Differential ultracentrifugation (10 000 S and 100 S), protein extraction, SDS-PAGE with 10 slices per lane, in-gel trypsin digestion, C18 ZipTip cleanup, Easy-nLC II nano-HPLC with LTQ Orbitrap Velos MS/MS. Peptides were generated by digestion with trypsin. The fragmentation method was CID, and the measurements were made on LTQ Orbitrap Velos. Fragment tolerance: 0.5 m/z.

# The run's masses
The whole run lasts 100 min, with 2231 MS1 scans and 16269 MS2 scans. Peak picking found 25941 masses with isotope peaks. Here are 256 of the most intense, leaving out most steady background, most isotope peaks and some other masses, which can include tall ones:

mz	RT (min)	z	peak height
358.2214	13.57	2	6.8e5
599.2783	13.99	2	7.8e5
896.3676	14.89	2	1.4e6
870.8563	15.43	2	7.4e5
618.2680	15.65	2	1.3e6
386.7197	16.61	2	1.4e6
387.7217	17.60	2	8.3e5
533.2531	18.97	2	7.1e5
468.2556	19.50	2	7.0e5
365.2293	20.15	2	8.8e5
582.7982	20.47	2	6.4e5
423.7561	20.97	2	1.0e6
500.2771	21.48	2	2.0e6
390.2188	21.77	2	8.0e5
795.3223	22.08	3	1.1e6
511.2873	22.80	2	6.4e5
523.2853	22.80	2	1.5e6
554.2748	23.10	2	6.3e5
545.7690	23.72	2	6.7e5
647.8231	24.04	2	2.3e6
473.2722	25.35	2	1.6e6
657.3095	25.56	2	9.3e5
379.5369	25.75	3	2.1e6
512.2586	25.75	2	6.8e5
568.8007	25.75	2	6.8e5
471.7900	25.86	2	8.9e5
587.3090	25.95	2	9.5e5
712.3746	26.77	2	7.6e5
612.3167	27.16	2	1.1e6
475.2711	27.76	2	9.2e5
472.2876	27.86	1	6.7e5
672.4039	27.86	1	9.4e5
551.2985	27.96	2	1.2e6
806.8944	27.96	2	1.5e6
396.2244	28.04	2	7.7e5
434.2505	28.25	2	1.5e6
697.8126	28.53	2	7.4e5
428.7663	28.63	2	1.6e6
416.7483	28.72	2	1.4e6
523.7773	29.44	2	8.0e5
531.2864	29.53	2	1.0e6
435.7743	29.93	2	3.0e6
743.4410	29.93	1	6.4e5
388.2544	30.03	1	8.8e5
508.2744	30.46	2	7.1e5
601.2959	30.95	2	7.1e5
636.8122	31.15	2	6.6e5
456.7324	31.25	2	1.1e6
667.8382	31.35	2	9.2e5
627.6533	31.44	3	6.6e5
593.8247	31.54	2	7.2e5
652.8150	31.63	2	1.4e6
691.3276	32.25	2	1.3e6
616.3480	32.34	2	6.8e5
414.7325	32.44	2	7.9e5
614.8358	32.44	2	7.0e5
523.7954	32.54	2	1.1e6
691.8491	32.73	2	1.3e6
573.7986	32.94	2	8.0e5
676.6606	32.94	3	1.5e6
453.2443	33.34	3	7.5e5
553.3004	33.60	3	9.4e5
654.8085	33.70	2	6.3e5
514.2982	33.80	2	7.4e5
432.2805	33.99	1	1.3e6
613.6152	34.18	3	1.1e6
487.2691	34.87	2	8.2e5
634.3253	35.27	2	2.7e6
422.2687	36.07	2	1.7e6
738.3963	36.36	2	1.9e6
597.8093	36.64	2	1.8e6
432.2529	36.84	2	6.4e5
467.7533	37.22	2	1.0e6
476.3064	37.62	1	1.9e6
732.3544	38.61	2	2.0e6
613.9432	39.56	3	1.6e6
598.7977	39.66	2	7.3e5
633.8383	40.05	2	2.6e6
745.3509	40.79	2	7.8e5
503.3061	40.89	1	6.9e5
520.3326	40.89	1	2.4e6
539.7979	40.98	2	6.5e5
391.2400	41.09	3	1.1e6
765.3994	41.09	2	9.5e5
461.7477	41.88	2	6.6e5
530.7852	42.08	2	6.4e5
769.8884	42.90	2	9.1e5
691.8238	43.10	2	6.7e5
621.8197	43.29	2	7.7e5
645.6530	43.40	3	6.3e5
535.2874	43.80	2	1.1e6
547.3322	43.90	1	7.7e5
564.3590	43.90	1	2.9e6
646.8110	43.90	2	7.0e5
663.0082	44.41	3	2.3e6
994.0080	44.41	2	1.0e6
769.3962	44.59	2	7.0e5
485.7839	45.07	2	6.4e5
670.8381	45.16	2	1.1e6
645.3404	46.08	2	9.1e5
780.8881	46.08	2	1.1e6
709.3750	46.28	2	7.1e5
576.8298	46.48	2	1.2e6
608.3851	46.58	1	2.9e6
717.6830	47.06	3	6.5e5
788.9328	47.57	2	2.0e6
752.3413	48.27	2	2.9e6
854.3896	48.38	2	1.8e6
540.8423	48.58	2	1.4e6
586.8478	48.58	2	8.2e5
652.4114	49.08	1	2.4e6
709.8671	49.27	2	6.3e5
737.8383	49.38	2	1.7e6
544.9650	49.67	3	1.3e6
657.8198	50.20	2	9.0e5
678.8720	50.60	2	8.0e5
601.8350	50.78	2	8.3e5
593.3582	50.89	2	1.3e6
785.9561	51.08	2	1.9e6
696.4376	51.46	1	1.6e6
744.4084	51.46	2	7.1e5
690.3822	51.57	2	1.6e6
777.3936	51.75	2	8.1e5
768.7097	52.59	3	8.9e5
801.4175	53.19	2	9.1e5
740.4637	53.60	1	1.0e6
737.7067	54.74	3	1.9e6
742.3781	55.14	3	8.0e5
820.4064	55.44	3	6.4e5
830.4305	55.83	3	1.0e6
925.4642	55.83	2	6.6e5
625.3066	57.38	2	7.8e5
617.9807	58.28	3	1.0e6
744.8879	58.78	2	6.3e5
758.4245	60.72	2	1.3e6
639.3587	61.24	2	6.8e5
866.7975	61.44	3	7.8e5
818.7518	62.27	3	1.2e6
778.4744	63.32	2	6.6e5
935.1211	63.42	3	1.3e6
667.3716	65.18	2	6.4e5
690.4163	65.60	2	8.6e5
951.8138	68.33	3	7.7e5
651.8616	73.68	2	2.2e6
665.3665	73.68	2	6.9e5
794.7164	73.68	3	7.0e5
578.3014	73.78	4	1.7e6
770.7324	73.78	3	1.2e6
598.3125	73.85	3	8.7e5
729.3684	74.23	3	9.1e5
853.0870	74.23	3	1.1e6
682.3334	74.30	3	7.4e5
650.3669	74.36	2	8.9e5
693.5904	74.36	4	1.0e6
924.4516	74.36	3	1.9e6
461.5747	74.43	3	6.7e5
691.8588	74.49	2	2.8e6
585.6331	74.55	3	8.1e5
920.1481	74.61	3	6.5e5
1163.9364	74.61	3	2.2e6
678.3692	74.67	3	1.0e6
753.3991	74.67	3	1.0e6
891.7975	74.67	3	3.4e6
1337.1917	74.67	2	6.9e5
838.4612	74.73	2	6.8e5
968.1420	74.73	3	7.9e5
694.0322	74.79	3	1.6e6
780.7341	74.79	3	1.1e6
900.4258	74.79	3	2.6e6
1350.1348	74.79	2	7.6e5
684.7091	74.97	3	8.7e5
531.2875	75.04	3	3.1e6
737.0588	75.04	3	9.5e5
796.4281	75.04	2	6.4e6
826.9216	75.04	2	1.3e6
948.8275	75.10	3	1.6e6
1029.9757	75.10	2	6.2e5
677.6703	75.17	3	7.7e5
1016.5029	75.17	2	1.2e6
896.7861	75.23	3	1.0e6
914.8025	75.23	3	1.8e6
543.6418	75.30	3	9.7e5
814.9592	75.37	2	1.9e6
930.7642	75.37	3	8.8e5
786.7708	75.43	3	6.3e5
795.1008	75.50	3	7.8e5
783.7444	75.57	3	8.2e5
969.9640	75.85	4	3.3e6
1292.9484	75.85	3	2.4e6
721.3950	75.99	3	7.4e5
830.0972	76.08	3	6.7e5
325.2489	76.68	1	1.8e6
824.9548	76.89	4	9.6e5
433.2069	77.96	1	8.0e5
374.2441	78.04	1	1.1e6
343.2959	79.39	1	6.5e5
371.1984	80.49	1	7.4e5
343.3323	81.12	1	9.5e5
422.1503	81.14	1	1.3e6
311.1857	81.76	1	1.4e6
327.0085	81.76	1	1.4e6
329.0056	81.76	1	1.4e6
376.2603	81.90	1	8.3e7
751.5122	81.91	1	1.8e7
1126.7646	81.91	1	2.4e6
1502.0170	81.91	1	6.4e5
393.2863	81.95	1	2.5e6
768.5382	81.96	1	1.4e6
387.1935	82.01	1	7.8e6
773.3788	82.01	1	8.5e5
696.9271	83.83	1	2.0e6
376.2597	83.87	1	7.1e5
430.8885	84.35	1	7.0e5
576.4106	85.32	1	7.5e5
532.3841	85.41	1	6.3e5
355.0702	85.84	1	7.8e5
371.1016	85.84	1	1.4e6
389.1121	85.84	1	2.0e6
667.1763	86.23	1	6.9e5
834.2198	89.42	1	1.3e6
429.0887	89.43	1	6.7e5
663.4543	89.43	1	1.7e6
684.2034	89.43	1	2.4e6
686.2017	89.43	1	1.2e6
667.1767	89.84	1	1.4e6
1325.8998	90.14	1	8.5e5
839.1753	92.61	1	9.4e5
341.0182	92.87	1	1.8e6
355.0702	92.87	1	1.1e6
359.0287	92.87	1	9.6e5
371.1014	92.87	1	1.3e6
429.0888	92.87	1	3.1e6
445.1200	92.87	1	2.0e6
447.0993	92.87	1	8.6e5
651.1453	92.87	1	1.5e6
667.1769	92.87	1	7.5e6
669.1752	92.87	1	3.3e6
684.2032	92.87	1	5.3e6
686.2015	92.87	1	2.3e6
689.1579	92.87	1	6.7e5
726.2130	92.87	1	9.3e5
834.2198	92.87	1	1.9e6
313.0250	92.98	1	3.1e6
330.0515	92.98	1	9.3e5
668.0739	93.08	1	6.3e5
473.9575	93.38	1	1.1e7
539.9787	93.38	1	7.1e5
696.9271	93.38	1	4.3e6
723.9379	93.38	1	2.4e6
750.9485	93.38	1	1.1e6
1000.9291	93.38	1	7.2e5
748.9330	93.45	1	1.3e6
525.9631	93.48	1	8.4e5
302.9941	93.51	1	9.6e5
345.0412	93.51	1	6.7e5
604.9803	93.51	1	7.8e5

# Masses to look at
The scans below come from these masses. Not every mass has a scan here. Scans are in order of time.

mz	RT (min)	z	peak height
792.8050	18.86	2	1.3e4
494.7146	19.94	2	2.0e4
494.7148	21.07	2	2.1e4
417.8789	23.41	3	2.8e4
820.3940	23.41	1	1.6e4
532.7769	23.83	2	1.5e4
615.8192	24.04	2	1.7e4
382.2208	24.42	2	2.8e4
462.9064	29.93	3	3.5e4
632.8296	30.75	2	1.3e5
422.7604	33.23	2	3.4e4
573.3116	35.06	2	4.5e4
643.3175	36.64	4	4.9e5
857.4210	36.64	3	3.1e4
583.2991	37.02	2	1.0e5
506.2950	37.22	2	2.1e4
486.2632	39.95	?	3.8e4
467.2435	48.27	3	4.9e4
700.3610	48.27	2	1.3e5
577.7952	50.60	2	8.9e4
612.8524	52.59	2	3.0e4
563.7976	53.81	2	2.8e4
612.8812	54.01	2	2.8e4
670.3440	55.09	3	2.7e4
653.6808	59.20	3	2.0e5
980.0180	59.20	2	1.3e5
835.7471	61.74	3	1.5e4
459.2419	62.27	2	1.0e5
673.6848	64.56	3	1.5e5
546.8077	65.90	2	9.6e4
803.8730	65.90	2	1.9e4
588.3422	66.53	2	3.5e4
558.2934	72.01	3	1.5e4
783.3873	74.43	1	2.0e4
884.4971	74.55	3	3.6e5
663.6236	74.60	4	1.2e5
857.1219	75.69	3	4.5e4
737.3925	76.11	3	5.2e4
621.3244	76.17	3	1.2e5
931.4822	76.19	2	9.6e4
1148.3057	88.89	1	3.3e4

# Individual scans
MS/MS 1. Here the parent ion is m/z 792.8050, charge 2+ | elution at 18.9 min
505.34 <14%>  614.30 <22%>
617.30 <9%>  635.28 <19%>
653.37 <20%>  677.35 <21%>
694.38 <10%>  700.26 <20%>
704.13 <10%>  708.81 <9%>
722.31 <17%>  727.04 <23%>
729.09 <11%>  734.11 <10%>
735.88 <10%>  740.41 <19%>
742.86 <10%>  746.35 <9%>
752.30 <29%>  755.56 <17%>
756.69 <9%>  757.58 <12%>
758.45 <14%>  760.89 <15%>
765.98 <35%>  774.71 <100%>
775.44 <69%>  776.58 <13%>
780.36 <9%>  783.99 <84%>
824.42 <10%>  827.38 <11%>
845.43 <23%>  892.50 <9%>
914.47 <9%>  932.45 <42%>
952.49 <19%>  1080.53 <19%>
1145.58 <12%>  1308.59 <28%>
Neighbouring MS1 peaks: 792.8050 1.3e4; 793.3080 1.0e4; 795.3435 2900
Proposed peptide: GSSSGGGYSSGSSSYGSGG
Confidence in the match: fairly high, 90%
Fragment matches: 614.30 [y7], 635.28 [b8-H2O], 653.37 [b8], 722.31 [b9-H2O], 740.41 [b9], 758.45 [y9], 783.99 [parent-H2O(2+)], 827.38 [b10], 845.43 [y10], 914.47 [y11-H2O], 932.45 [y11], 1145.58 [b14], 1308.59 [b15]

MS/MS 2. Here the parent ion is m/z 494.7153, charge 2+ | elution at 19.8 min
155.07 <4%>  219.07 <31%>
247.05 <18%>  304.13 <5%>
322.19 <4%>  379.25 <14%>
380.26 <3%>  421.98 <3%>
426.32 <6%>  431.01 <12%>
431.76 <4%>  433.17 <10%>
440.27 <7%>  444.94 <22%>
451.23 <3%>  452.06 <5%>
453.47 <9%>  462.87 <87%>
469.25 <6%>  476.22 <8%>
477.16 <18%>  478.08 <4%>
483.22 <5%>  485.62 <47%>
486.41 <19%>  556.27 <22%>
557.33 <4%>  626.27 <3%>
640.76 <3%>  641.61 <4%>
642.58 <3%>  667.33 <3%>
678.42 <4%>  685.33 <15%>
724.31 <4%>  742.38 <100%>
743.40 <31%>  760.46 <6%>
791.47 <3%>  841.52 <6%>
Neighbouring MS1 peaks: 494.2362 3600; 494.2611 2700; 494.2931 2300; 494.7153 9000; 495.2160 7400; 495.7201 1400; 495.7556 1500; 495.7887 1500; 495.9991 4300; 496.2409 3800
Proposed peptide: M[+15.9949]VGESM[+15.9949]FR
Confidence in the match: high, 99%
Fragment matches: 219.07 [a2], 247.05 [b2], 304.13 [b3], 322.19 [y2], 433.17 [b4], 451.23 [y3-H2O], 469.25 [y3], 485.62 [parent-H2O(2+)], 556.27 [y4], 557.33 [y4 isotope], 685.33 [y5], 724.31 [y6-H2O], 742.38 [y6], 743.40 [y6 isotope], 841.52 [y7]

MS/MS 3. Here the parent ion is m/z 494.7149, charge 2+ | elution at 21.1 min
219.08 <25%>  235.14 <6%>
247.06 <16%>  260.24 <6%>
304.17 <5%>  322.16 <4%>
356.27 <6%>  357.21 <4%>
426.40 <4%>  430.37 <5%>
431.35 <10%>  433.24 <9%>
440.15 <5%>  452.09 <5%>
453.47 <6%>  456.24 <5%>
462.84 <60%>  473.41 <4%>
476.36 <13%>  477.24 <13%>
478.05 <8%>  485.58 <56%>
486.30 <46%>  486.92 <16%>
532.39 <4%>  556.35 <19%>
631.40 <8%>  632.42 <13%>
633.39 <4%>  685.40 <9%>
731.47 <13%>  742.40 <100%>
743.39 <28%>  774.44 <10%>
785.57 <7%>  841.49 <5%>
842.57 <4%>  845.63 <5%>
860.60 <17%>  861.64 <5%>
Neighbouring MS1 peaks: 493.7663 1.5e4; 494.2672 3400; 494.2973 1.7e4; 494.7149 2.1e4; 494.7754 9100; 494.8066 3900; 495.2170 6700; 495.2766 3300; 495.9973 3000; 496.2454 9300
The same precursor as scan 2. The peaks in common include scan 2's b2, b3, b4, y2, y4, y5, y6 and y7.
Proposed peptide: M[+15.9949]VGESM[+15.9949]FR
Confidence in the match: high, 99%
Fragment matches: 219.08 [a2], 247.06 [b2], 304.17 [b3], 322.16 [y2], 433.24 [b4], 485.58 [parent-H2O(2+)], 556.35 [y4], 685.40 [y5], 742.40 [y6], 743.39 [y6 isotope], 841.49 [y7]

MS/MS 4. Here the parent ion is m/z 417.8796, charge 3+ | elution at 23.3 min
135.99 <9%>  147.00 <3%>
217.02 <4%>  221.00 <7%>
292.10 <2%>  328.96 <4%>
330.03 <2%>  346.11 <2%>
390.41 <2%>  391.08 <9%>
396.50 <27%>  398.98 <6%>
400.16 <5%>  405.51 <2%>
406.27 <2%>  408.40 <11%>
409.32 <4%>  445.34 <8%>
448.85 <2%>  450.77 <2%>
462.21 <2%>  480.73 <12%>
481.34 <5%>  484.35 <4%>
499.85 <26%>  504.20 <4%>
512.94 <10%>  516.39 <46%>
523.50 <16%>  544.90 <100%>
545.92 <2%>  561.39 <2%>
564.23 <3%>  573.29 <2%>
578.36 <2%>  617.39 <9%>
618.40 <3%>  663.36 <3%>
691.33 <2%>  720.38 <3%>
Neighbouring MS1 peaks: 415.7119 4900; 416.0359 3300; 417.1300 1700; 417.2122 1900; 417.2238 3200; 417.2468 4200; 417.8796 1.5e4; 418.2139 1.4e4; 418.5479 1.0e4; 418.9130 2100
Proposed peptide: YGAAVVLM[+15.9949]HM[+15.9949]K
Confidence in the match: high, 99%
Fragment matches: 135.99 [Imm-Y], 147.00 [y1], 221.00 [b2], 292.10 [b3], 445.34 [y7(2+)], 462.21 [b5], 480.73 [y8(2+)], 516.39 [y9(2+)], 544.90 [y10(2+)], 561.39 [b6], 691.33 [y5]

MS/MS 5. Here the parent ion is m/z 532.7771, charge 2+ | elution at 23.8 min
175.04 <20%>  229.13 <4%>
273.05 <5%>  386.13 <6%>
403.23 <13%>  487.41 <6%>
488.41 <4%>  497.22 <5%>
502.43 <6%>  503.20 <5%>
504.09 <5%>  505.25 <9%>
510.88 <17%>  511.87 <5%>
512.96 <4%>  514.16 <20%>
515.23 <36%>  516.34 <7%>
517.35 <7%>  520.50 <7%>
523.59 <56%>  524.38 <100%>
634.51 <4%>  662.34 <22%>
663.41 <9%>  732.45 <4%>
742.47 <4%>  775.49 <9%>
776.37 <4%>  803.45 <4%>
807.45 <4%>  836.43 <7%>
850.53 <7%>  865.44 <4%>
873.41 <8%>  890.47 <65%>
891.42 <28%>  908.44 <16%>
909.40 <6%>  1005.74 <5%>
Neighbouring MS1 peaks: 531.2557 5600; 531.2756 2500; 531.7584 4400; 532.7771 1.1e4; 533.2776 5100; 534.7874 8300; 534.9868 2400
Proposed peptide: RTQFELDR
Confidence in the match: high, 99%
Fragment matches: 175.04 [y1], 273.05 [y2-NH3], 403.23 [y3], 505.25 [a4], 514.16 [y4-H2O], 515.23 [b4-H2O or y4-NH3], 523.59 [parent-H2O(2+)], 662.34 [b5], 663.41 [b5 isotope], 775.49 [b6], 776.37 [b6 isotope], 807.45 [y6], 873.41 [b7-NH3], 890.47 [b7], 908.44 [y7], 909.40 [y7 isotope]

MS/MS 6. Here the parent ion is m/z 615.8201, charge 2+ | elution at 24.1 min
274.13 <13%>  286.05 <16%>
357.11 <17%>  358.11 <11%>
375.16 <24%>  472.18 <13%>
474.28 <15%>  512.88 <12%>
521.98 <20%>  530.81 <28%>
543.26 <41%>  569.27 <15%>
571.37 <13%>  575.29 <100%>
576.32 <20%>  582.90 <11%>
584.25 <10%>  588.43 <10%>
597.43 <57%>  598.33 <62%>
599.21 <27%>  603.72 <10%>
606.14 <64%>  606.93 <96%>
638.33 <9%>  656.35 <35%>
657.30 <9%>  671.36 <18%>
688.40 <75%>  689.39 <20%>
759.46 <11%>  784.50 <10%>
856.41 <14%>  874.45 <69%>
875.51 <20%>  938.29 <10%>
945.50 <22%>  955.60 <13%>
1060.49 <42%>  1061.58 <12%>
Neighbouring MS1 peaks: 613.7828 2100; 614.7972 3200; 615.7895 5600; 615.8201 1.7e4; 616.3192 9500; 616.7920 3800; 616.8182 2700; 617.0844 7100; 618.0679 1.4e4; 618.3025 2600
Proposed peptide: AVDAN[+0.9840]AITVNNK
Confidence in the match: high, 99%
Fragment matches: 286.05 [b3], 357.11 [b4], 375.16 [y3], 472.18 [b5], 474.28 [y4], 530.81 [y10(2+)], 543.26 [b6], 575.29 [y5], 576.32 [y5 isotope], 606.93 [parent-H2O(2+)], 638.33 [b7-H2O], 656.35 [b7], 657.30 [b7 isotope], 671.36 [y6-NH3], 688.40 [y6], 689.39 [y6 isotope], 759.46 [y7], 856.41 [b9], 874.45 [y8], 875.51 [y8 isotope], 945.50 [y9], 1060.49 [y10], 1061.58 [y10 isotope]

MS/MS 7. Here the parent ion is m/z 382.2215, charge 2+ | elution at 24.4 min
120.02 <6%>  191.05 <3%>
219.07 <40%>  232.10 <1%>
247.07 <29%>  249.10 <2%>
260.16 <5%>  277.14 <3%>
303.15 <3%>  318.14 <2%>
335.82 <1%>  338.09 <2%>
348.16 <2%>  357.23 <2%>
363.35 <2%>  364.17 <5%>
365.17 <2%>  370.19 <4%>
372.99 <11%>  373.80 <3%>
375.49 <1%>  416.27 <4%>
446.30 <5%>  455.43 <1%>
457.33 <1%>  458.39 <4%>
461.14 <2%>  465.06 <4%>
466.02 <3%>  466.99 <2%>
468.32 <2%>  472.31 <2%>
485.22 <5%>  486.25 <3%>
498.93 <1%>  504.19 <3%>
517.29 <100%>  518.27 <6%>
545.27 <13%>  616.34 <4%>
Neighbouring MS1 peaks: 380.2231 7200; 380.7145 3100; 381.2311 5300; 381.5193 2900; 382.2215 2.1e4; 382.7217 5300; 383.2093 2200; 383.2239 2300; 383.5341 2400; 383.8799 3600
Proposed peptide: FVAGELK
Confidence in the match: fairly high, 85%
Fragment matches: 219.07 [a2], 247.07 [b2], 260.16 [y2], 318.14 [b3], 372.99 [parent-H2O(2+)], 446.30 [y4], 504.19 [b5], 517.29 [y5], 518.27 [y5 isotope], 616.34 [y6]

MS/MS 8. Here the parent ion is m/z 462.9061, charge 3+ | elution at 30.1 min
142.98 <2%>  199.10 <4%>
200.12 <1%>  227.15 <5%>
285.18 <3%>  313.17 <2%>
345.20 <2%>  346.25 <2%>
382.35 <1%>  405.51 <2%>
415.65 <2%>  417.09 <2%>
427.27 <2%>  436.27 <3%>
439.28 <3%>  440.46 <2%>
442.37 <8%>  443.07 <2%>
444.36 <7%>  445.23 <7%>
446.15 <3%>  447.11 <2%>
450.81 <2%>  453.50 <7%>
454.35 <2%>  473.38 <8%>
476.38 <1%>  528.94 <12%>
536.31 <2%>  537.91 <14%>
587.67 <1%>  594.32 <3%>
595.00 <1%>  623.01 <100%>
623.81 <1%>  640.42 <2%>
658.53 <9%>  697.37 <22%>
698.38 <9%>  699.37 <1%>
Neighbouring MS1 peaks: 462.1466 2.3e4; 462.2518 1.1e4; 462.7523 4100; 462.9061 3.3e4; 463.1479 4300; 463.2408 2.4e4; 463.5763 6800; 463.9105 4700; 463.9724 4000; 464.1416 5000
Proposed peptide: AAGIEPKDEMGIR
Confidence in the match: high, 99%
Fragment matches: 142.98 [b2], 285.18 [a4], 345.20 [y3], 442.37 [b5], 473.38 [y8(2+)], 528.94 [y9-H2O(2+)], 537.91 [y9(2+)], 594.32 [y10(2+)], 623.01 [y11(2+)], 658.53 [y12(2+)]

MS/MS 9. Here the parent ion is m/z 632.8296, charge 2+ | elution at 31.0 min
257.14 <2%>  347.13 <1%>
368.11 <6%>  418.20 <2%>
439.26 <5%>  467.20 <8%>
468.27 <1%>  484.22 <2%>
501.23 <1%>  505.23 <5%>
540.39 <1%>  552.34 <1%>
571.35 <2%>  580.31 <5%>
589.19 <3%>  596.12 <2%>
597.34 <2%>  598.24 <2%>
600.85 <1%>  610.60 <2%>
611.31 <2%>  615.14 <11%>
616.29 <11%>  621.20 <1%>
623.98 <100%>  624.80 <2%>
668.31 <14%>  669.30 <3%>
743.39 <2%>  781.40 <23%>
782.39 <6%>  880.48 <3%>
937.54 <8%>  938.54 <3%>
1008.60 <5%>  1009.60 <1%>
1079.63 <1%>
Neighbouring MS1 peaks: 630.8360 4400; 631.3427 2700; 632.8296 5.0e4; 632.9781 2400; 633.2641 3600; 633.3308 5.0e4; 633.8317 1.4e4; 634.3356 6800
Proposed peptide: QGAAGVIYSAAEK
Confidence in the match: high, 99%
Fragment matches: 257.14 [b3], 368.11 [b5-NH3], 418.20 [y4], 467.20 [b6-NH3], 468.27 [b6-NH3 isotope], 484.22 [b6], 505.23 [y5], 580.31 [b7-NH3], 597.34 [b7], 623.98 [parent-H2O(2+)], 668.31 [y6], 669.30 [y6 isotope], 743.39 [b8-NH3], 781.40 [y7], 782.39 [y7 isotope], 880.48 [y8], 937.54 [y9], 938.54 [y9 isotope], 1008.60 [y10], 1009.60 [y10 isotope]

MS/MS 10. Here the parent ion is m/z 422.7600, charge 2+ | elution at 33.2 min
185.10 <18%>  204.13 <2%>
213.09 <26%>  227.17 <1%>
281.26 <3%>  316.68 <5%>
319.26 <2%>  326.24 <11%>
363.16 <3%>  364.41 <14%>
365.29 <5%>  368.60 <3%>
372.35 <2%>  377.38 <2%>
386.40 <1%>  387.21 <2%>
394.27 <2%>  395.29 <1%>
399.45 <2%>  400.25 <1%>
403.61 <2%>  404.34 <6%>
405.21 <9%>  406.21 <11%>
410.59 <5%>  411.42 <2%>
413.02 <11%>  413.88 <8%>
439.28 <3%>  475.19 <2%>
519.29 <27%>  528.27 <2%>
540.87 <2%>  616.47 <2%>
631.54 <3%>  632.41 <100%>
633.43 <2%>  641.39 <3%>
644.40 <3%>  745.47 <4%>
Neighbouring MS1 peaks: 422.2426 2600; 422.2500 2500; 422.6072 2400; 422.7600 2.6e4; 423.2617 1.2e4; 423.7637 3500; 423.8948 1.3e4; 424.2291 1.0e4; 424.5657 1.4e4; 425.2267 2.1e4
Proposed peptide: VLILSDGK
Confidence in the match: high, 99%
Fragment matches: 185.10 [a2], 204.13 [y2], 213.09 [b2], 316.68 [y6(2+)], 326.24 [b3], 364.41 [y7-H2O(2+)], 406.21 [y4], 439.28 [b4], 519.29 [y5], 632.41 [y6], 633.43 [y6 isotope], 641.39 [b6], 745.47 [y7]

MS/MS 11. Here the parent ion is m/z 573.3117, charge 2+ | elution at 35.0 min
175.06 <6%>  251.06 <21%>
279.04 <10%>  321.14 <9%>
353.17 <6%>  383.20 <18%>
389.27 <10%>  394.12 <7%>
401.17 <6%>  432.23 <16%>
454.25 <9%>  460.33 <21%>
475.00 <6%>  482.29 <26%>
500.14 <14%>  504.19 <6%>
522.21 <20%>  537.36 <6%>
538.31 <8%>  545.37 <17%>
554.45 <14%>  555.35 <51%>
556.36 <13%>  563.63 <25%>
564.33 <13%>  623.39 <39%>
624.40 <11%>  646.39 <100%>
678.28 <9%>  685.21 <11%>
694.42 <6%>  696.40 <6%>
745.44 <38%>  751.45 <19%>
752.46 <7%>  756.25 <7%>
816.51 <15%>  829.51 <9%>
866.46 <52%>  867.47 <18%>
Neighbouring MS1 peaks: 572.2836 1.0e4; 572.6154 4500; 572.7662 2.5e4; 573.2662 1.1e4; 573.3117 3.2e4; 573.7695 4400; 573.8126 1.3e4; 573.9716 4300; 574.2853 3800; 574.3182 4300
Proposed peptide: ESLAVTIQER
Confidence in the match: high, 99%
Fragment matches: 175.06 [y1], 383.20 [b4-H2O], 401.17 [b4], 432.23 [y3], 482.29 [b5-H2O], 545.37 [y4], 564.33 [parent-H2O(2+)], 646.39 [y5], 696.40 [b7-H2O], 745.44 [y6], 816.51 [y7]

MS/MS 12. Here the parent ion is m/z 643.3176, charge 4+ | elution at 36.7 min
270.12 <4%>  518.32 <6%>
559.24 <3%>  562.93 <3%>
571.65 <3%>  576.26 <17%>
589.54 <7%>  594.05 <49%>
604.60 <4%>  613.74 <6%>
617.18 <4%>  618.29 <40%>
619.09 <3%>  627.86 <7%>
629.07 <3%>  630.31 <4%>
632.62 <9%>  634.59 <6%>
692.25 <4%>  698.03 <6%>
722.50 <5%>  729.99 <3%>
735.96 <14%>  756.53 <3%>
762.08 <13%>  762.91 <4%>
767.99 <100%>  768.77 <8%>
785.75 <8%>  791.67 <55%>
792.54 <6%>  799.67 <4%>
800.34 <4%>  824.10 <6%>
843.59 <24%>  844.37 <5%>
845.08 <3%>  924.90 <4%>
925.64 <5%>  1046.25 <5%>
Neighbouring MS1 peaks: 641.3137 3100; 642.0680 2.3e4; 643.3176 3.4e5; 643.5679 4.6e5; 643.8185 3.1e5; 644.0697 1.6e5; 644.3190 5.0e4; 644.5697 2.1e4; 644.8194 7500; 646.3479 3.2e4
Proposed peptide: TPAPINQYSQSEHNKDLETLER
Confidence in the match: high, 99%
Fragment matches: 270.12 [b3], 518.32 [y4], 576.26 [b6-H2O], 594.05 [b11(2+) or b6], 627.86 [y10(2+)], 630.31 [y5-NH3], 722.50 [b7], 735.96 [y12(2+)], 762.08 [y19-H2O(3+) or y19-NH3(3+)], 767.99 [y19(3+)], 785.75 [y20-H2O(3+) or y20-NH3(3+)], 791.67 [y20(3+)], 843.59 [y14(2+)], 924.90 [y15(2+)], 1046.25 [y17(2+)]

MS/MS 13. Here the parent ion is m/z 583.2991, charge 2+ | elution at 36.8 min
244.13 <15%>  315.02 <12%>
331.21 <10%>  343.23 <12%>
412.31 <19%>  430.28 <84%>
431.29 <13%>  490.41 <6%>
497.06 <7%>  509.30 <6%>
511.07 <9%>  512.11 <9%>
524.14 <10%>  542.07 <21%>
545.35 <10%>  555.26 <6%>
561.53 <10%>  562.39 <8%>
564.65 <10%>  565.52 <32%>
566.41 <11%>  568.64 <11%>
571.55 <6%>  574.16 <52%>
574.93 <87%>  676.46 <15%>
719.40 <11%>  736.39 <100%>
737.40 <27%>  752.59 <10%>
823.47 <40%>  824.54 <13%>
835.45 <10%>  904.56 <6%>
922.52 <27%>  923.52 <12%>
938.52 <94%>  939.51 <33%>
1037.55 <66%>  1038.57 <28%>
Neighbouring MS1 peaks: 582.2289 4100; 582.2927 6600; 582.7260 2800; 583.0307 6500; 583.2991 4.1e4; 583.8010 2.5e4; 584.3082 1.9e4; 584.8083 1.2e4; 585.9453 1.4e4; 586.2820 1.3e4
Proposed peptide: KVDFMDVSPK
Confidence in the match: high, 99%
Fragment matches: 244.13 [y2], 331.21 [y3], 343.23 [b3], 412.31 [y4-H2O or y7(2+)], 430.28 [y4], 431.29 [y4 isotope], 490.41 [b4], 545.35 [y5], 574.16 [parent-H2O(2+)], 676.46 [y6], 719.40 [b6-NH3], 736.39 [b6], 737.40 [b6 isotope], 823.47 [y7], 824.54 [y7 isotope], 835.45 [b7], 904.56 [b8-H2O], 922.52 [b8], 923.52 [b8 isotope], 938.52 [y8], 939.51 [y8 isotope], 1037.55 [y9], 1038.57 [y9 isotope]

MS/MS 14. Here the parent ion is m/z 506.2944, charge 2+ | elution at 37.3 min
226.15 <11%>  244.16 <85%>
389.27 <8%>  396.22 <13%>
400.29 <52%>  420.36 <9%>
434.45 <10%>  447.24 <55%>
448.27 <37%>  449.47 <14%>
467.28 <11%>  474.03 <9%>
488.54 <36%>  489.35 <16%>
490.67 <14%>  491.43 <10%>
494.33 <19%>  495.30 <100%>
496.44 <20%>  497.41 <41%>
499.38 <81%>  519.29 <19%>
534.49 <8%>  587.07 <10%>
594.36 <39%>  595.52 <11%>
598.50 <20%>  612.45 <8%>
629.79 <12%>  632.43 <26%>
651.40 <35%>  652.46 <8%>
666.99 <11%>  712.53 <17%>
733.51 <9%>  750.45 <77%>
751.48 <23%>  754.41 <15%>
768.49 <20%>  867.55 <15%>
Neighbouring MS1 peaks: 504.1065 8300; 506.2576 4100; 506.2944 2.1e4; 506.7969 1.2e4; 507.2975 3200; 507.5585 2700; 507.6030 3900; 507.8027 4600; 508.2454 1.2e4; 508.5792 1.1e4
Proposed peptide: EGLNVVGVPK
Confidence in the match: high, 99%
Fragment matches: 226.15 [y2-H2O], 244.16 [y2], 396.22 [b4-H2O], 400.29 [y4], 495.30 [b5-H2O], 496.44 [b5-H2O isotope], 497.41 [parent-H2O(2+)], 499.38 [y5], 594.36 [b6-H2O], 595.52 [b6-H2O isotope], 598.50 [y6], 612.45 [b6], 651.40 [b7-H2O], 652.46 [b7-H2O isotope], 712.53 [y7], 750.45 [b8-H2O], 768.49 [b8]

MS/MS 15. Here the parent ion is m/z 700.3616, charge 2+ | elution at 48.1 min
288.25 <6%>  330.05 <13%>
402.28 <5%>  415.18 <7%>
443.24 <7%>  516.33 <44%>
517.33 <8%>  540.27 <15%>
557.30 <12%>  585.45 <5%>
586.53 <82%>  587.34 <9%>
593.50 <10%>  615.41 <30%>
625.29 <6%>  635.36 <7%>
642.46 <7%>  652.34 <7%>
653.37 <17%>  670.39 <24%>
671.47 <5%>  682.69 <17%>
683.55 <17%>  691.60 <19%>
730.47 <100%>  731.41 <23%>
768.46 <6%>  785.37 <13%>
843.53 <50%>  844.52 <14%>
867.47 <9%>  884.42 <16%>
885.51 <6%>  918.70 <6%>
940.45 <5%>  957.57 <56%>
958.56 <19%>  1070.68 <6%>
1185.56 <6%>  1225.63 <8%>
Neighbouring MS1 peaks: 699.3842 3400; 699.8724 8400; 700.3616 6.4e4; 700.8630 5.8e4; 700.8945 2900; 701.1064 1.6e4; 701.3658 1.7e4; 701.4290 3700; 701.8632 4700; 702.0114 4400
Proposed peptide: VDDLNLDVNNIR
Confidence in the match: high, 99%
Fragment matches: 288.25 [y2], 330.05 [b3], 402.28 [y3], 415.18 [a4], 443.24 [b4], 516.33 [y4], 517.33 [y4 isotope], 540.27 [b5-NH3], 557.30 [b5], 593.50 [y10(2+)], 615.41 [y5], 652.34 [b6-H2O], 653.37 [b6-NH3], 670.39 [b6], 671.47 [b6 isotope], 691.60 [parent-H2O(2+)], 730.47 [y6], 731.41 [y6 isotope], 768.46 [b7-NH3], 785.37 [b7], 843.53 [y7], 844.52 [y7 isotope], 867.47 [b8-NH3], 884.42 [b8], 885.51 [b8 isotope], 940.45 [y8-NH3], 957.57 [y8], 958.56 [y8 isotope], 1070.68 [y9], 1185.56 [y10], 1225.63 [b11]

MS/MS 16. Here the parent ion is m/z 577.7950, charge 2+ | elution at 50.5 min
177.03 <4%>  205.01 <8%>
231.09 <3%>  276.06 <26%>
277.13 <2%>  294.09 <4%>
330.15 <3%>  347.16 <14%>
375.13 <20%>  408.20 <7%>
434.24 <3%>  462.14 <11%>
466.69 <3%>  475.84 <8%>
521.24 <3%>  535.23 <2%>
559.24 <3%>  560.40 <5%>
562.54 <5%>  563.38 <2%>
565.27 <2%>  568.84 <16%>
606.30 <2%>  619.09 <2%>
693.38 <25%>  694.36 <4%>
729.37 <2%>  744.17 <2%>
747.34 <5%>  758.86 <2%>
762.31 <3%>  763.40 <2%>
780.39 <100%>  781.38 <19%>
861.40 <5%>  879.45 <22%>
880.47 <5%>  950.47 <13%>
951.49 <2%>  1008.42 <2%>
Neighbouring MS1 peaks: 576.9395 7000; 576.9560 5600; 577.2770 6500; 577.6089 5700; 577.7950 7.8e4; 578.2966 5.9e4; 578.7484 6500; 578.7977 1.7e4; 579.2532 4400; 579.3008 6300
Proposed peptide: GFAVSN[+0.9840]GINFK
Confidence in the match: high, 98%
Fragment matches: 177.03 [a2], 205.01 [b2], 276.06 [b3], 294.09 [y2], 347.16 [a4 or y6(2+)], 375.13 [b4], 408.20 [y3], 434.24 [a5], 462.14 [b5], 466.69 [y9-H2O(2+)], 475.84 [y9(2+)], 521.24 [y4], 559.24 [b6-H2O], 568.84 [parent-H2O(2+)], 693.38 [y6], 694.36 [y6 isotope], 729.37 [b8-H2O], 747.34 [b8], 762.31 [y7-H2O], 780.39 [y7], 781.38 [y7 isotope], 879.45 [y8], 880.47 [y8 isotope], 950.47 [y9], 951.49 [y9 isotope], 1008.42 [b10]

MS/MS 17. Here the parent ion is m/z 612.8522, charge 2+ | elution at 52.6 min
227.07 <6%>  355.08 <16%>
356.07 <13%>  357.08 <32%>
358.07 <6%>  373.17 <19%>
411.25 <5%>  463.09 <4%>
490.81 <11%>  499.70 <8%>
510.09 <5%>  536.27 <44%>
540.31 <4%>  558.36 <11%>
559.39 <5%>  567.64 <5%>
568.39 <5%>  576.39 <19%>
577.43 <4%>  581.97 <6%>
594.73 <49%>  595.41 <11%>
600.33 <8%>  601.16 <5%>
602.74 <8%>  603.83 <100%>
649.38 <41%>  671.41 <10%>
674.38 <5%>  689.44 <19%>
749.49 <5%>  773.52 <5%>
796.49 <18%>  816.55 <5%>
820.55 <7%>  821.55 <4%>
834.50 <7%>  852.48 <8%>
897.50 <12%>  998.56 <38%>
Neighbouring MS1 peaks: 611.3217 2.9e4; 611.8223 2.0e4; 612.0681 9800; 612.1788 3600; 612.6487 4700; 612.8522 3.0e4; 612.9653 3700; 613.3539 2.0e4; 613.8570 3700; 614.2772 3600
Proposed peptide: ILTTFIYPTR
Confidence in the match: high, 99%
Fragment matches: 227.07 [b2], 373.17 [y3], 411.25 [b4-H2O], 490.81 [y8-H2O(2+)], 499.70 [y8(2+)], 536.27 [y4], 558.36 [b5-H2O], 559.39 [b5-H2O isotope], 576.39 [b5], 577.43 [b5 isotope], 603.83 [parent-H2O(2+)], 649.38 [y5], 671.41 [b6-H2O], 689.44 [b6], 796.49 [y6], 834.50 [b7-H2O], 852.48 [b7], 897.50 [y7], 998.56 [y8]

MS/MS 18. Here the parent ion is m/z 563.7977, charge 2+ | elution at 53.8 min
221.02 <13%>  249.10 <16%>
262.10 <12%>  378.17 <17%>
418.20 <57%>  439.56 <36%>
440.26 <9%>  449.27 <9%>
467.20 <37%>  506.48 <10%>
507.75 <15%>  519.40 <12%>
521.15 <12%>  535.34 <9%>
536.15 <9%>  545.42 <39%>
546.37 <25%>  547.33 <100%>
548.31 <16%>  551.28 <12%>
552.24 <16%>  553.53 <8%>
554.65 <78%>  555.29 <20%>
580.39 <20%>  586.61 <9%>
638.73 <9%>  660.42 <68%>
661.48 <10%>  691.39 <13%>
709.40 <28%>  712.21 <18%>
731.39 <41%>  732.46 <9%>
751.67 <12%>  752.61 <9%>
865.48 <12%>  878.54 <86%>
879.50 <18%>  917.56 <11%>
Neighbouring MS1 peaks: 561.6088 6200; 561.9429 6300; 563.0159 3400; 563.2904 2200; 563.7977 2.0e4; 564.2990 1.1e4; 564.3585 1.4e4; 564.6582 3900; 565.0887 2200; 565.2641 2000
Proposed peptide: FTFAIEGVSR
Confidence in the match: high, 99%
Fragment matches: 249.10 [b2], 262.10 [y2], 378.17 [b3-H2O], 418.20 [y4], 449.27 [b4-H2O], 467.20 [b4], 547.33 [y5], 548.31 [y5 isotope], 554.65 [parent-H2O(2+)], 580.39 [b5], 660.42 [y6], 661.48 [y6 isotope], 691.39 [b6-H2O], 709.40 [b6], 731.39 [y7], 732.46 [y7 isotope], 865.48 [b8], 878.54 [y8], 879.50 [y8 isotope]

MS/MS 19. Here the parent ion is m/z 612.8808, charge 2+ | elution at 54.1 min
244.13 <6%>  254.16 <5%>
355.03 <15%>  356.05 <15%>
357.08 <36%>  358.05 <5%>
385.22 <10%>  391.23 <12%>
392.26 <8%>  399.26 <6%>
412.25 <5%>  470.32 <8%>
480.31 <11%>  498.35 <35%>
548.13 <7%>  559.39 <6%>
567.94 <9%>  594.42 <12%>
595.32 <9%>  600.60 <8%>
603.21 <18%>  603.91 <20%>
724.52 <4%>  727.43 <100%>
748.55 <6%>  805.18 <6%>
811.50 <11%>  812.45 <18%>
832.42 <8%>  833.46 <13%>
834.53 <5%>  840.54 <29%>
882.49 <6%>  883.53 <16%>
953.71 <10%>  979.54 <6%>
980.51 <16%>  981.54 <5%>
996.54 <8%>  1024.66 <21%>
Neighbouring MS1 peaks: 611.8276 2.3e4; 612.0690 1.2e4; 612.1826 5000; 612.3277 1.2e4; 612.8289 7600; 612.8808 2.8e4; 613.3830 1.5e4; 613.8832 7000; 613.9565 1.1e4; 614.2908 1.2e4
Proposed peptide: VTALLPAIVAEK
Confidence in the match: high, 99%
Fragment matches: 244.13 [a3], 254.16 [b3-H2O], 385.22 [b4], 470.32 [a5], 480.31 [b5-H2O], 498.35 [b5], 559.39 [y5], 603.91 [parent-H2O(2+)], 727.43 [y7], 840.54 [y8], 953.71 [y9], 1024.66 [y10]

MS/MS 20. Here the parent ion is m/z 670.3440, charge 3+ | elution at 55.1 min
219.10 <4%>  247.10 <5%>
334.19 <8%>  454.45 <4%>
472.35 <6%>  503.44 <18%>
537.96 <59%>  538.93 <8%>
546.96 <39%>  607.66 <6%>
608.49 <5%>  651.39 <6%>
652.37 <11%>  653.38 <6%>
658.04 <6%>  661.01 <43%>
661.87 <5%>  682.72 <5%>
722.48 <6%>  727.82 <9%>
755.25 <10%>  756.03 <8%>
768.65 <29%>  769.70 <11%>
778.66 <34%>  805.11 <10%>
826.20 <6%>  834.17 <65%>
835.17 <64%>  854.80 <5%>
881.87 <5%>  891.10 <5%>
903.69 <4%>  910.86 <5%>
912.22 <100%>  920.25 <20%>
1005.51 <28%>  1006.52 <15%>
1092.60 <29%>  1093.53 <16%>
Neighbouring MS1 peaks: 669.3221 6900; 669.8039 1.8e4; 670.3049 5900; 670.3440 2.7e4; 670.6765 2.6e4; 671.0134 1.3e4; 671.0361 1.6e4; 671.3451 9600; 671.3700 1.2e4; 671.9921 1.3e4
Proposed peptide: SVGVMGDERTYENVIALR
Confidence in the match: very low, 35%
Fragment matches: 454.45 [y4-H2O], 472.35 [y4], 682.72 [y11(2+)], 768.65 [y13(2+)], 826.20 [b15(2+)], 834.17 [y14(2+)], 912.22 [y16(2+)]

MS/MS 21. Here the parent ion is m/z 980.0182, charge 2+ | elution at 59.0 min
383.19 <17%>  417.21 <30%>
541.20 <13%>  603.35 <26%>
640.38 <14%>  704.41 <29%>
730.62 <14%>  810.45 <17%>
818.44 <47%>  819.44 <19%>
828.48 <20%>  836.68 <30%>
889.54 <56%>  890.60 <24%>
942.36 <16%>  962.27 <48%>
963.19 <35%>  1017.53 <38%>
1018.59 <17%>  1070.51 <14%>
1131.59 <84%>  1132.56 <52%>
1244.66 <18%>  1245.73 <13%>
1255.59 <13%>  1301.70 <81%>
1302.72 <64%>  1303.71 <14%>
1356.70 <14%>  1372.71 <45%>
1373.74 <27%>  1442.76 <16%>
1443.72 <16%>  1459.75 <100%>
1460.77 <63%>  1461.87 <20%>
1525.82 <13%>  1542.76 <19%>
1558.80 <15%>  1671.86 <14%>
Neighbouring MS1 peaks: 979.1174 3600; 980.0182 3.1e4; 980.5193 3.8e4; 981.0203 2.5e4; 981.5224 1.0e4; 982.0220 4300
Proposed peptide: WTLVSAGLNQANTSVEIR
Confidence in the match: high, 99%
Fragment matches: 383.19 [b3-H2O], 417.21 [y3], 603.35 [y5], 640.38 [b6-H2O], 704.41 [y6], 730.62 [y14(2+)], 810.45 [b8-H2O], 818.44 [y7], 819.44 [y7 isotope], 828.48 [b8], 836.68 [y16(2+)], 889.54 [y8], 890.60 [y8 isotope], 1017.53 [y9], 1018.59 [y9 isotope], 1070.51 [b10], 1131.59 [y10], 1132.56 [y10 isotope], 1244.66 [y11], 1245.73 [y11 isotope], 1255.59 [b12], 1301.70 [y12], 1302.72 [y12 isotope], 1356.70 [b13], 1372.71 [y13], 1373.74 [y13 isotope], 1442.76 [y14-NH3], 1443.72 [b14], 1459.75 [y14], 1460.77 [y14 isotope], 1525.82 [b15-NH3], 1542.76 [b15], 1558.80 [y15], 1671.86 [y16 or b16]

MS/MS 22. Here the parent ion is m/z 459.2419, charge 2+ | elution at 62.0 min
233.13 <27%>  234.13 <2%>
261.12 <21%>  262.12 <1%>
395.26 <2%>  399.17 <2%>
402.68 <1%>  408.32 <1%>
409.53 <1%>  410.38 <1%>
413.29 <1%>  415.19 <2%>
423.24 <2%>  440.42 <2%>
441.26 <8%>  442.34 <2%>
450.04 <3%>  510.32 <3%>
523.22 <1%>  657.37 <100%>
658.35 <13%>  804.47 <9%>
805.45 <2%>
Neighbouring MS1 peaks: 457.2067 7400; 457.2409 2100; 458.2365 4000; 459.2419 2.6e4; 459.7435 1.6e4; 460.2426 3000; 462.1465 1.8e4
Proposed peptide: LFFDTFK
Confidence in the match: high, 99%
Fragment matches: 233.13 [a2], 261.12 [b2], 395.26 [y3], 408.32 [b3], 510.32 [y4], 657.37 [y5], 658.35 [y5 isotope], 804.47 [y6], 805.45 [y6 isotope]

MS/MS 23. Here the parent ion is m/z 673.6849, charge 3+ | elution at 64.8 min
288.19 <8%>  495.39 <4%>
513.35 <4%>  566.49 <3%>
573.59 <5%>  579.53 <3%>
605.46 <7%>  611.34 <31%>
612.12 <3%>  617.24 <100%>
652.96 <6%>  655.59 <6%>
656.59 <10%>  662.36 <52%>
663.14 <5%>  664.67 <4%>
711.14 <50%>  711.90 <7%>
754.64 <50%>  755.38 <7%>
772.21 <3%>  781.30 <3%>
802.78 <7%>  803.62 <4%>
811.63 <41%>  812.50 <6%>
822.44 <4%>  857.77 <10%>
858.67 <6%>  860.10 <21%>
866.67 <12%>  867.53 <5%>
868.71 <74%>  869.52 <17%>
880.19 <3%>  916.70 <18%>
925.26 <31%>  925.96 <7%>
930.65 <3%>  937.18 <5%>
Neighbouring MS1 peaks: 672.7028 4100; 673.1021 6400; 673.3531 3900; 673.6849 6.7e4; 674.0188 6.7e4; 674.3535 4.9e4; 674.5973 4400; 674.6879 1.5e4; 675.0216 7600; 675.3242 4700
Proposed peptide: GILNNSPNAIFGFDRDLR
Confidence in the match: high, 99%
Fragment matches: 288.19 [y2], 513.35 [y8(2+)], 605.46 [y10(2+)], 617.24 [y16(3+)], 662.36 [y11(2+)], 711.14 [y12(2+)], 754.64 [y13(2+)], 811.63 [y14(2+)], 857.77 [b16-H2O(2+) or b16-NH3(2+)], 866.67 [b16(2+)], 868.71 [y15(2+)], 925.26 [y16(2+)]

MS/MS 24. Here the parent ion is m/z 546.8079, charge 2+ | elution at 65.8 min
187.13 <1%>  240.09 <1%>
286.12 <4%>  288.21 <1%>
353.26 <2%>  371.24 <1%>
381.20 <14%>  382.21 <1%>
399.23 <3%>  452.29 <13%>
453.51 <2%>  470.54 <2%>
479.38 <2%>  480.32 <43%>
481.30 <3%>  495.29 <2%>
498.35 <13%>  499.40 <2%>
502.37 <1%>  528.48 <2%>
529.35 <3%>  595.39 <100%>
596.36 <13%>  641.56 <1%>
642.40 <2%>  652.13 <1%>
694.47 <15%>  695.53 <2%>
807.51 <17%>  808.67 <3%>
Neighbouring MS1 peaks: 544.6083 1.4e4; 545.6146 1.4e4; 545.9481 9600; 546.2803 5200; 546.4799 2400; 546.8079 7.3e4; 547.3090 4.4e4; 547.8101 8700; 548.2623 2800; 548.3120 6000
Proposed peptide: EGVLVPFFGK
Confidence in the match: high, 99%
Fragment matches: 286.12 [b3], 381.20 [b4-H2O], 382.21 [b4-H2O isotope], 399.23 [b4], 480.32 [y4-H2O or b5-H2O], 498.35 [y4 or b5], 595.39 [y5], 596.36 [y5 isotope], 694.47 [y6], 695.53 [y6 isotope], 807.51 [y7], 808.67 [y7 isotope]

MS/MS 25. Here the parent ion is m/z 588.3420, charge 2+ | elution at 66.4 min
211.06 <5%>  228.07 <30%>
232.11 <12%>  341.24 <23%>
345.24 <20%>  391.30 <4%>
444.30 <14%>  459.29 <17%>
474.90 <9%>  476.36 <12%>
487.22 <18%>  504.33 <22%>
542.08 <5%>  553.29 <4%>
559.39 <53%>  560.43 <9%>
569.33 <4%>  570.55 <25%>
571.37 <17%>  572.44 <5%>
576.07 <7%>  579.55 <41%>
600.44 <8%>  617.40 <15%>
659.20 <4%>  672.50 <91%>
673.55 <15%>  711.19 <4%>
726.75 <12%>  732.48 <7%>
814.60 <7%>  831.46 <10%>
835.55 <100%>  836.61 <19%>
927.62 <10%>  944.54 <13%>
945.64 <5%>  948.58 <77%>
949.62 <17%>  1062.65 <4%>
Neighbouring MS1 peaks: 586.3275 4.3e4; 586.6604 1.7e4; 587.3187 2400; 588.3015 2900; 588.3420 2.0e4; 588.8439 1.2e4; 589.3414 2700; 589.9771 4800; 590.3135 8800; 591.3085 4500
Proposed peptide: LNLYLDVLGR
Confidence in the match: high, 99%
Fragment matches: 211.06 [b2-NH3], 228.07 [b2], 232.11 [y2], 341.24 [b3], 345.24 [y3], 444.30 [y4], 474.90 [y8(2+)], 476.36 [a4], 487.22 [b4-NH3], 504.33 [b4], 559.39 [y5], 560.43 [y5 isotope], 579.55 [parent-H2O(2+)], 600.44 [b5-NH3], 617.40 [b5], 672.50 [y6], 673.55 [y6 isotope], 732.48 [b6], 814.60 [b7-NH3], 831.46 [b7], 835.55 [y7], 836.61 [y7 isotope], 927.62 [b8-NH3], 944.54 [b8], 945.64 [b8 isotope], 948.58 [y8], 949.62 [y8 isotope], 1062.65 [y9]

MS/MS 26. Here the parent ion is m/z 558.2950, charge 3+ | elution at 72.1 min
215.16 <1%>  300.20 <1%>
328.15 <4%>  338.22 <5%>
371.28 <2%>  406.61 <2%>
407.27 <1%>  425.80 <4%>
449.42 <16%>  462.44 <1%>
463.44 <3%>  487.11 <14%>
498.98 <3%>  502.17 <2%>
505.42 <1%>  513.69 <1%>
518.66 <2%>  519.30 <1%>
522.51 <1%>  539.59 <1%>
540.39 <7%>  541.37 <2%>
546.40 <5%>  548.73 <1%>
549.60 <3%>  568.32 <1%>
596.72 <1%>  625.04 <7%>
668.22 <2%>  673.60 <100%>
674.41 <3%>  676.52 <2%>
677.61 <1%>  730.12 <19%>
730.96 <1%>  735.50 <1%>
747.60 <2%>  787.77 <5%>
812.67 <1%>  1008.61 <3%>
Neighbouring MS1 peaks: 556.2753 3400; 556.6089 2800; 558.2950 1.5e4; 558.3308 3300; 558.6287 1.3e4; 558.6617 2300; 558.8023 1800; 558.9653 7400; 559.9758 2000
Proposed peptide: VDIPLVADIHFDYR
Confidence in the match: high, 99%
Fragment matches: 328.15 [b3], 338.22 [y2], 425.80 [y6(2+)], 449.42 [y11(3+)], 487.11 [y12(3+)], 518.66 [y8(2+)], 625.04 [y10(2+)], 673.60 [y11(2+)], 730.12 [y12(2+)], 787.77 [y13(2+)]

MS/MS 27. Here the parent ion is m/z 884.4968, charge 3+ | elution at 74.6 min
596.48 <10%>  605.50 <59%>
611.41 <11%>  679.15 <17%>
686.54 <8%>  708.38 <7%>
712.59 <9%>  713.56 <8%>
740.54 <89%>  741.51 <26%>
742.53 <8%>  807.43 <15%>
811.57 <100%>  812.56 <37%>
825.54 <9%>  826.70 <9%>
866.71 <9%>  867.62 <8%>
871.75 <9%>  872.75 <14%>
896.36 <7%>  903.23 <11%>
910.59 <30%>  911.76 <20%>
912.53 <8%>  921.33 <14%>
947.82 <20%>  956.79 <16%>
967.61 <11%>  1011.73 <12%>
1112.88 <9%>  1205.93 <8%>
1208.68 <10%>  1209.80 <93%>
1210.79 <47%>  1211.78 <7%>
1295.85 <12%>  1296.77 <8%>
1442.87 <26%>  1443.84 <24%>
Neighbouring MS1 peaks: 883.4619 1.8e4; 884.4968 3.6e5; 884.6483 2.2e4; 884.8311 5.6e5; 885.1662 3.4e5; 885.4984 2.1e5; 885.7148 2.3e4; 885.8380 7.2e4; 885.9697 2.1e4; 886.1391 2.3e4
Proposed peptide: LKPGDEVLTLAASFPTTVAPIIQNR
Confidence in the match: fairly high, 90%
Fragment matches: 679.15 [y12(2+)], 740.54 [y6], 741.51 [y6 isotope], 811.57 [y7], 812.56 [y7 isotope], 871.75 [b17(2+)], 910.59 [y8], 911.76 [y8 isotope], 921.33 [b18(2+)], 947.82 [b19-H2O(2+)], 956.79 [b19(2+)], 1011.73 [y9], 1205.93 [y23(2+)], 1208.68 [b12], 1209.80 [y11], 1210.79 [y11 isotope], 1295.85 [b13], 1296.77 [b13 isotope], 1442.87 [b14]

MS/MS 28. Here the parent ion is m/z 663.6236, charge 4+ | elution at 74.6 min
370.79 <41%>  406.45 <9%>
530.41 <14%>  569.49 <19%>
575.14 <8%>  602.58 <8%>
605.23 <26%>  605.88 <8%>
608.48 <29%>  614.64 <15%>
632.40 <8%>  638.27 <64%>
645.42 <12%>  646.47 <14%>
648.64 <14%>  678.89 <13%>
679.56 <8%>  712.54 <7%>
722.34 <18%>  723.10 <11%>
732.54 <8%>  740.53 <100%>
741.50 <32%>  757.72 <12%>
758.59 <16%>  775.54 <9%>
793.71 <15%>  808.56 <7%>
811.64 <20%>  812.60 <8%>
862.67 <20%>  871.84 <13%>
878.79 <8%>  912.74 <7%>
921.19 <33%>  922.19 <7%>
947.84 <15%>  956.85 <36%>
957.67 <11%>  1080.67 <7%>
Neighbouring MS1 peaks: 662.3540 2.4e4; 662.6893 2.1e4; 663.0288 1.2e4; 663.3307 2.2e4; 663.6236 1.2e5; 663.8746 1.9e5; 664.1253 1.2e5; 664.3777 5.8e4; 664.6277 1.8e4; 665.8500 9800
Same neutral mass as scan 27, in a different charge state and at about the same time. Recurring here: scan 27's b17(2+), b18(2+), b19(2+), y6, y7 and y12(2+).
Proposed peptide: LKPGDEVLTLAASFPTTVAPIIQNR
Confidence in the match: fairly high, 90%
Fragment matches: 406.45 [y7(2+)], 530.41 [y4], 569.49 [b11(2+)], 605.23 [b12(2+)], 648.64 [b13(2+)], 678.89 [y12(2+)], 740.53 [y6], 741.50 [y6 isotope], 793.71 [y15(2+)], 811.64 [y7], 812.60 [y7 isotope], 862.67 [b17-H2O(2+)], 871.84 [b17(2+)], 921.19 [b18(2+)], 947.84 [b19-H2O(2+)], 956.85 [b19(2+)]

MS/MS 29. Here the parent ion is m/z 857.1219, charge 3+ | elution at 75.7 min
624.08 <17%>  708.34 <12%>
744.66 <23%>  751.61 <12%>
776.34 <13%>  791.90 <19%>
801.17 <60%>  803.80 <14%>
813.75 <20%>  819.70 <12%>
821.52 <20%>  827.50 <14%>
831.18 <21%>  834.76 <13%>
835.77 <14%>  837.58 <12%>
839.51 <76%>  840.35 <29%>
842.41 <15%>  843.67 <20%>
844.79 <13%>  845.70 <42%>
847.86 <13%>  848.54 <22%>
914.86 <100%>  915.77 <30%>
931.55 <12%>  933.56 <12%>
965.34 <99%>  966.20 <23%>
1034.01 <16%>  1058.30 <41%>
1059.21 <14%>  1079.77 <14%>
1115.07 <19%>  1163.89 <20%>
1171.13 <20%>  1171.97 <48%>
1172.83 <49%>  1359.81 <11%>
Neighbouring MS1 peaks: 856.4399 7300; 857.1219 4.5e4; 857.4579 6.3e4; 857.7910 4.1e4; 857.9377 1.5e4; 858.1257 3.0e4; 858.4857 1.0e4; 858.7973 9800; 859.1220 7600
Proposed peptide: ILNNWTPEILEDADSTIKDILR
Confidence in the match: fairly high, 90%
Fragment matches: 624.08 [y11(2+)], 801.17 [y14(2+)], 819.70 [y21(3+)], 821.52 [b7-H2O], 839.51 [b7], 840.35 [b7 isotope], 914.86 [y16(2+)], 965.34 [y17(2+)], 1058.30 [y18(2+)], 1115.07 [y19(2+)], 1171.97 [y20(2+)]

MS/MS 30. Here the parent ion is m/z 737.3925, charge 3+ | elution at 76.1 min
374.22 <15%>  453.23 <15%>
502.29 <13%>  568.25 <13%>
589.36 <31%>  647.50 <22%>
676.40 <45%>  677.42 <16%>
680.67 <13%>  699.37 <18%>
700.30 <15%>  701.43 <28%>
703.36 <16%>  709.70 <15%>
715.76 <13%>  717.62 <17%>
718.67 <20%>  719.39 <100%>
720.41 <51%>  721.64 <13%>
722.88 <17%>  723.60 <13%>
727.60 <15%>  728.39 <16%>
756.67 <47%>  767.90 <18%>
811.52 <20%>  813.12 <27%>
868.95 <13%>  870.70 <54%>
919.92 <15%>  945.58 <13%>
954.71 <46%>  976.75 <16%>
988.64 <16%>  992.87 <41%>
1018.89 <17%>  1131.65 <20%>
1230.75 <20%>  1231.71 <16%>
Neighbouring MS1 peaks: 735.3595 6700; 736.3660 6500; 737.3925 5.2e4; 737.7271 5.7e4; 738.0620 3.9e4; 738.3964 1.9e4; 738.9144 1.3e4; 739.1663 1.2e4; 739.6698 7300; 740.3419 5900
Proposed peptide: EELVDLPAELIAQISSQAQR
Confidence in the match: high, 99%
Fragment matches: 374.22 [y3], 453.23 [b4-H2O], 502.29 [y4], 568.25 [b5-H2O], 589.36 [y5], 647.50 [b12(2+)], 676.40 [y6], 677.42 [y6 isotope], 699.37 [b6], 756.67 [y14(2+)], 767.90 [b14(2+)], 811.52 [b15(2+)], 813.12 [y15(2+)], 870.70 [y16(2+)], 919.92 [y17(2+)], 945.58 [b18-H2O(2+)], 954.71 [b18(2+)], 976.75 [y18(2+)], 988.64 [y9], 1018.89 [b19(2+)]

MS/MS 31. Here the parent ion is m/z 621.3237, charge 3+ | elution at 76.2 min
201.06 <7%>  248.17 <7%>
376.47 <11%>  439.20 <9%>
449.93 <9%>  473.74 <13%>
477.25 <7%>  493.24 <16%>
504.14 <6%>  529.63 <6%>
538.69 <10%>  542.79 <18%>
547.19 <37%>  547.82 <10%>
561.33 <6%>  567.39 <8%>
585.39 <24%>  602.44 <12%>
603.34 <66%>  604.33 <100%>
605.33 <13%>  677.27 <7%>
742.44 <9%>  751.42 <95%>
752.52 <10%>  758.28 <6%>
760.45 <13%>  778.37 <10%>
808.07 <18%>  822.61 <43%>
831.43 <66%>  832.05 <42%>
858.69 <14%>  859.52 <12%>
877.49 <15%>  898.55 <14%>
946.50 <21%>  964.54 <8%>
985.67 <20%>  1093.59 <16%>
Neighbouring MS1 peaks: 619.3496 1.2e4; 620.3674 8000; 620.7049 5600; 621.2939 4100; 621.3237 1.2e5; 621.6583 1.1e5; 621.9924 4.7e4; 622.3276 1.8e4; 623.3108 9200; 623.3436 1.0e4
Proposed peptide: SIFESTIVSFFGDALTK
Confidence in the match: high, 99%
Fragment matches: 201.06 [b2], 248.17 [y2], 376.47 [y7(2+)], 439.20 [b8(2+)], 449.93 [y8(2+)], 473.74 [b9-H2O(2+)], 477.25 [b4], 493.24 [y9(2+)], 542.79 [y10(2+)], 547.19 [y5], 604.33 [y6], 605.33 [y6 isotope], 742.44 [b14-H2O(2+)], 751.42 [y7], 752.52 [y7 isotope], 758.28 [y14(2+)], 760.45 [b7-H2O], 778.37 [b7], 808.07 [b15(2+)], 822.61 [y15-H2O(2+)], 831.43 [y15(2+)], 858.69 [b16(2+)], 877.49 [b8], 898.55 [y8], 946.50 [b9-H2O], 964.54 [b9], 985.67 [y9], 1093.59 [b10-H2O]

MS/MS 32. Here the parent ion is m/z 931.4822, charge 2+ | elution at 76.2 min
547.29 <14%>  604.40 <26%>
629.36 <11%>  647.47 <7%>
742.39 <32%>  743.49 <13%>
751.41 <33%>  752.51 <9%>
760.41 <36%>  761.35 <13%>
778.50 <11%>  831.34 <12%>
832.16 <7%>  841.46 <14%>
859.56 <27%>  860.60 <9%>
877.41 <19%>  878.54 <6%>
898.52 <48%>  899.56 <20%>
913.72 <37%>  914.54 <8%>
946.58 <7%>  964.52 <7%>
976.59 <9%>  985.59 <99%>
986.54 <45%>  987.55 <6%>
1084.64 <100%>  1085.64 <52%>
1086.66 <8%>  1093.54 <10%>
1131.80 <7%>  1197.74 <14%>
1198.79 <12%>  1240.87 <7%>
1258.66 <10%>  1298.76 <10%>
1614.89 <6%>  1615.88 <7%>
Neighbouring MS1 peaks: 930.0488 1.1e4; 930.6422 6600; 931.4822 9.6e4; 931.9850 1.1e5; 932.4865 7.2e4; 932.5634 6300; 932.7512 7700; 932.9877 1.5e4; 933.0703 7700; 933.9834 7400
The same neutral mass as scan 31, at another charge and at about the same time. Shared peaks include that scan's b8, b9, y5, y6, y7, y8, y9 and y15(2+).
Proposed peptide: SIFESTIVSFFGDALTK
Confidence in the match: high, 99%
Fragment matches: 547.29 [y5], 604.40 [y6], 647.47 [b6-H2O], 751.41 [y7], 752.51 [y7 isotope], 760.41 [b7-H2O], 761.35 [b7-H2O isotope], 778.50 [b7], 831.34 [y15(2+)], 859.56 [b8-H2O], 860.60 [b8-H2O isotope], 877.41 [b8], 878.54 [b8 isotope], 898.52 [y8], 899.56 [y8 isotope], 946.58 [b9-H2O], 964.52 [b9], 985.59 [y9], 986.54 [y9 isotope], 1084.64 [y10], 1085.64 [y10 isotope], 1093.54 [b10-H2O], 1197.74 [y11], 1198.79 [y11 isotope], 1240.87 [b11-H2O], 1258.66 [b11], 1298.76 [y12], 1614.89 [b15], 1615.88 [b15 isotope]

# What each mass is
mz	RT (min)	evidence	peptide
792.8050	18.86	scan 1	GSSSGGGYSSGSSSYGSGG
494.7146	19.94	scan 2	M[+15.9949]VGESM[+15.9949]FR
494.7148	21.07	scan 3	M[+15.9949]VGESM[+15.9949]FR
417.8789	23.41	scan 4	YGAAVVLM[+15.9949]HM[+15.9949]K
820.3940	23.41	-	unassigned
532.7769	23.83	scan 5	RTQFELDR
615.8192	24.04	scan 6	AVDAN[+0.9840]AITVNNK
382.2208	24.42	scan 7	FVAGELK
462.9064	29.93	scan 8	AAGIEPKDEMGIR
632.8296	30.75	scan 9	QGAAGVIYSAAEK
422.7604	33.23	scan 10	VLILSDGK
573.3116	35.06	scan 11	ESLAVTIQER
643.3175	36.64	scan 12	TPAPINQYSQSEHNKDLETLER
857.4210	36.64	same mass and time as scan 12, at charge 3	TPAPINQYSQSEHNKDLETLER
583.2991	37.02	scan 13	KVDFMDVSPK
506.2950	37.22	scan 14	EGLNVVGVPK
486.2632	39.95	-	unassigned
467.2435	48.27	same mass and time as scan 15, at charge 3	VDDLNLDVNNIR
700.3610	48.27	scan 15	VDDLNLDVNNIR
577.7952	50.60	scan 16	GFAVSN[+0.9840]GINFK
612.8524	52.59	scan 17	ILTTFIYPTR
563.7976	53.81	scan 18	FTFAIEGVSR
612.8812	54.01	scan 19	VTALLPAIVAEK
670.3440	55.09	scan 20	SVGVMGDERTYENVIALR (only a guess)
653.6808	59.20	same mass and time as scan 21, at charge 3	WTLVSAGLNQANTSVEIR
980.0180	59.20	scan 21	WTLVSAGLNQANTSVEIR
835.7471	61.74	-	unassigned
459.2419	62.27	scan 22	LFFDTFK
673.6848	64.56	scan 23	GILNNSPNAIFGFDRDLR
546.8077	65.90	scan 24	EGVLVPFFGK
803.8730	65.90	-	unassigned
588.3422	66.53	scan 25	LNLYLDVLGR
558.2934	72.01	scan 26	VDIPLVADIHFDYR
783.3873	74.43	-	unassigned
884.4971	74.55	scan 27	LKPGDEVLTLAASFPTTVAPIIQNR
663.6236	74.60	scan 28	LKPGDEVLTLAASFPTTVAPIIQNR
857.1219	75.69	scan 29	ILNNWTPEILEDADSTIKDILR
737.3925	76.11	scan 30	EELVDLPAELIAQISSQAQR
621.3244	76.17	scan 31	SIFESTIVSFFGDALTK
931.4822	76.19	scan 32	SIFESTIVSFFGDALTK
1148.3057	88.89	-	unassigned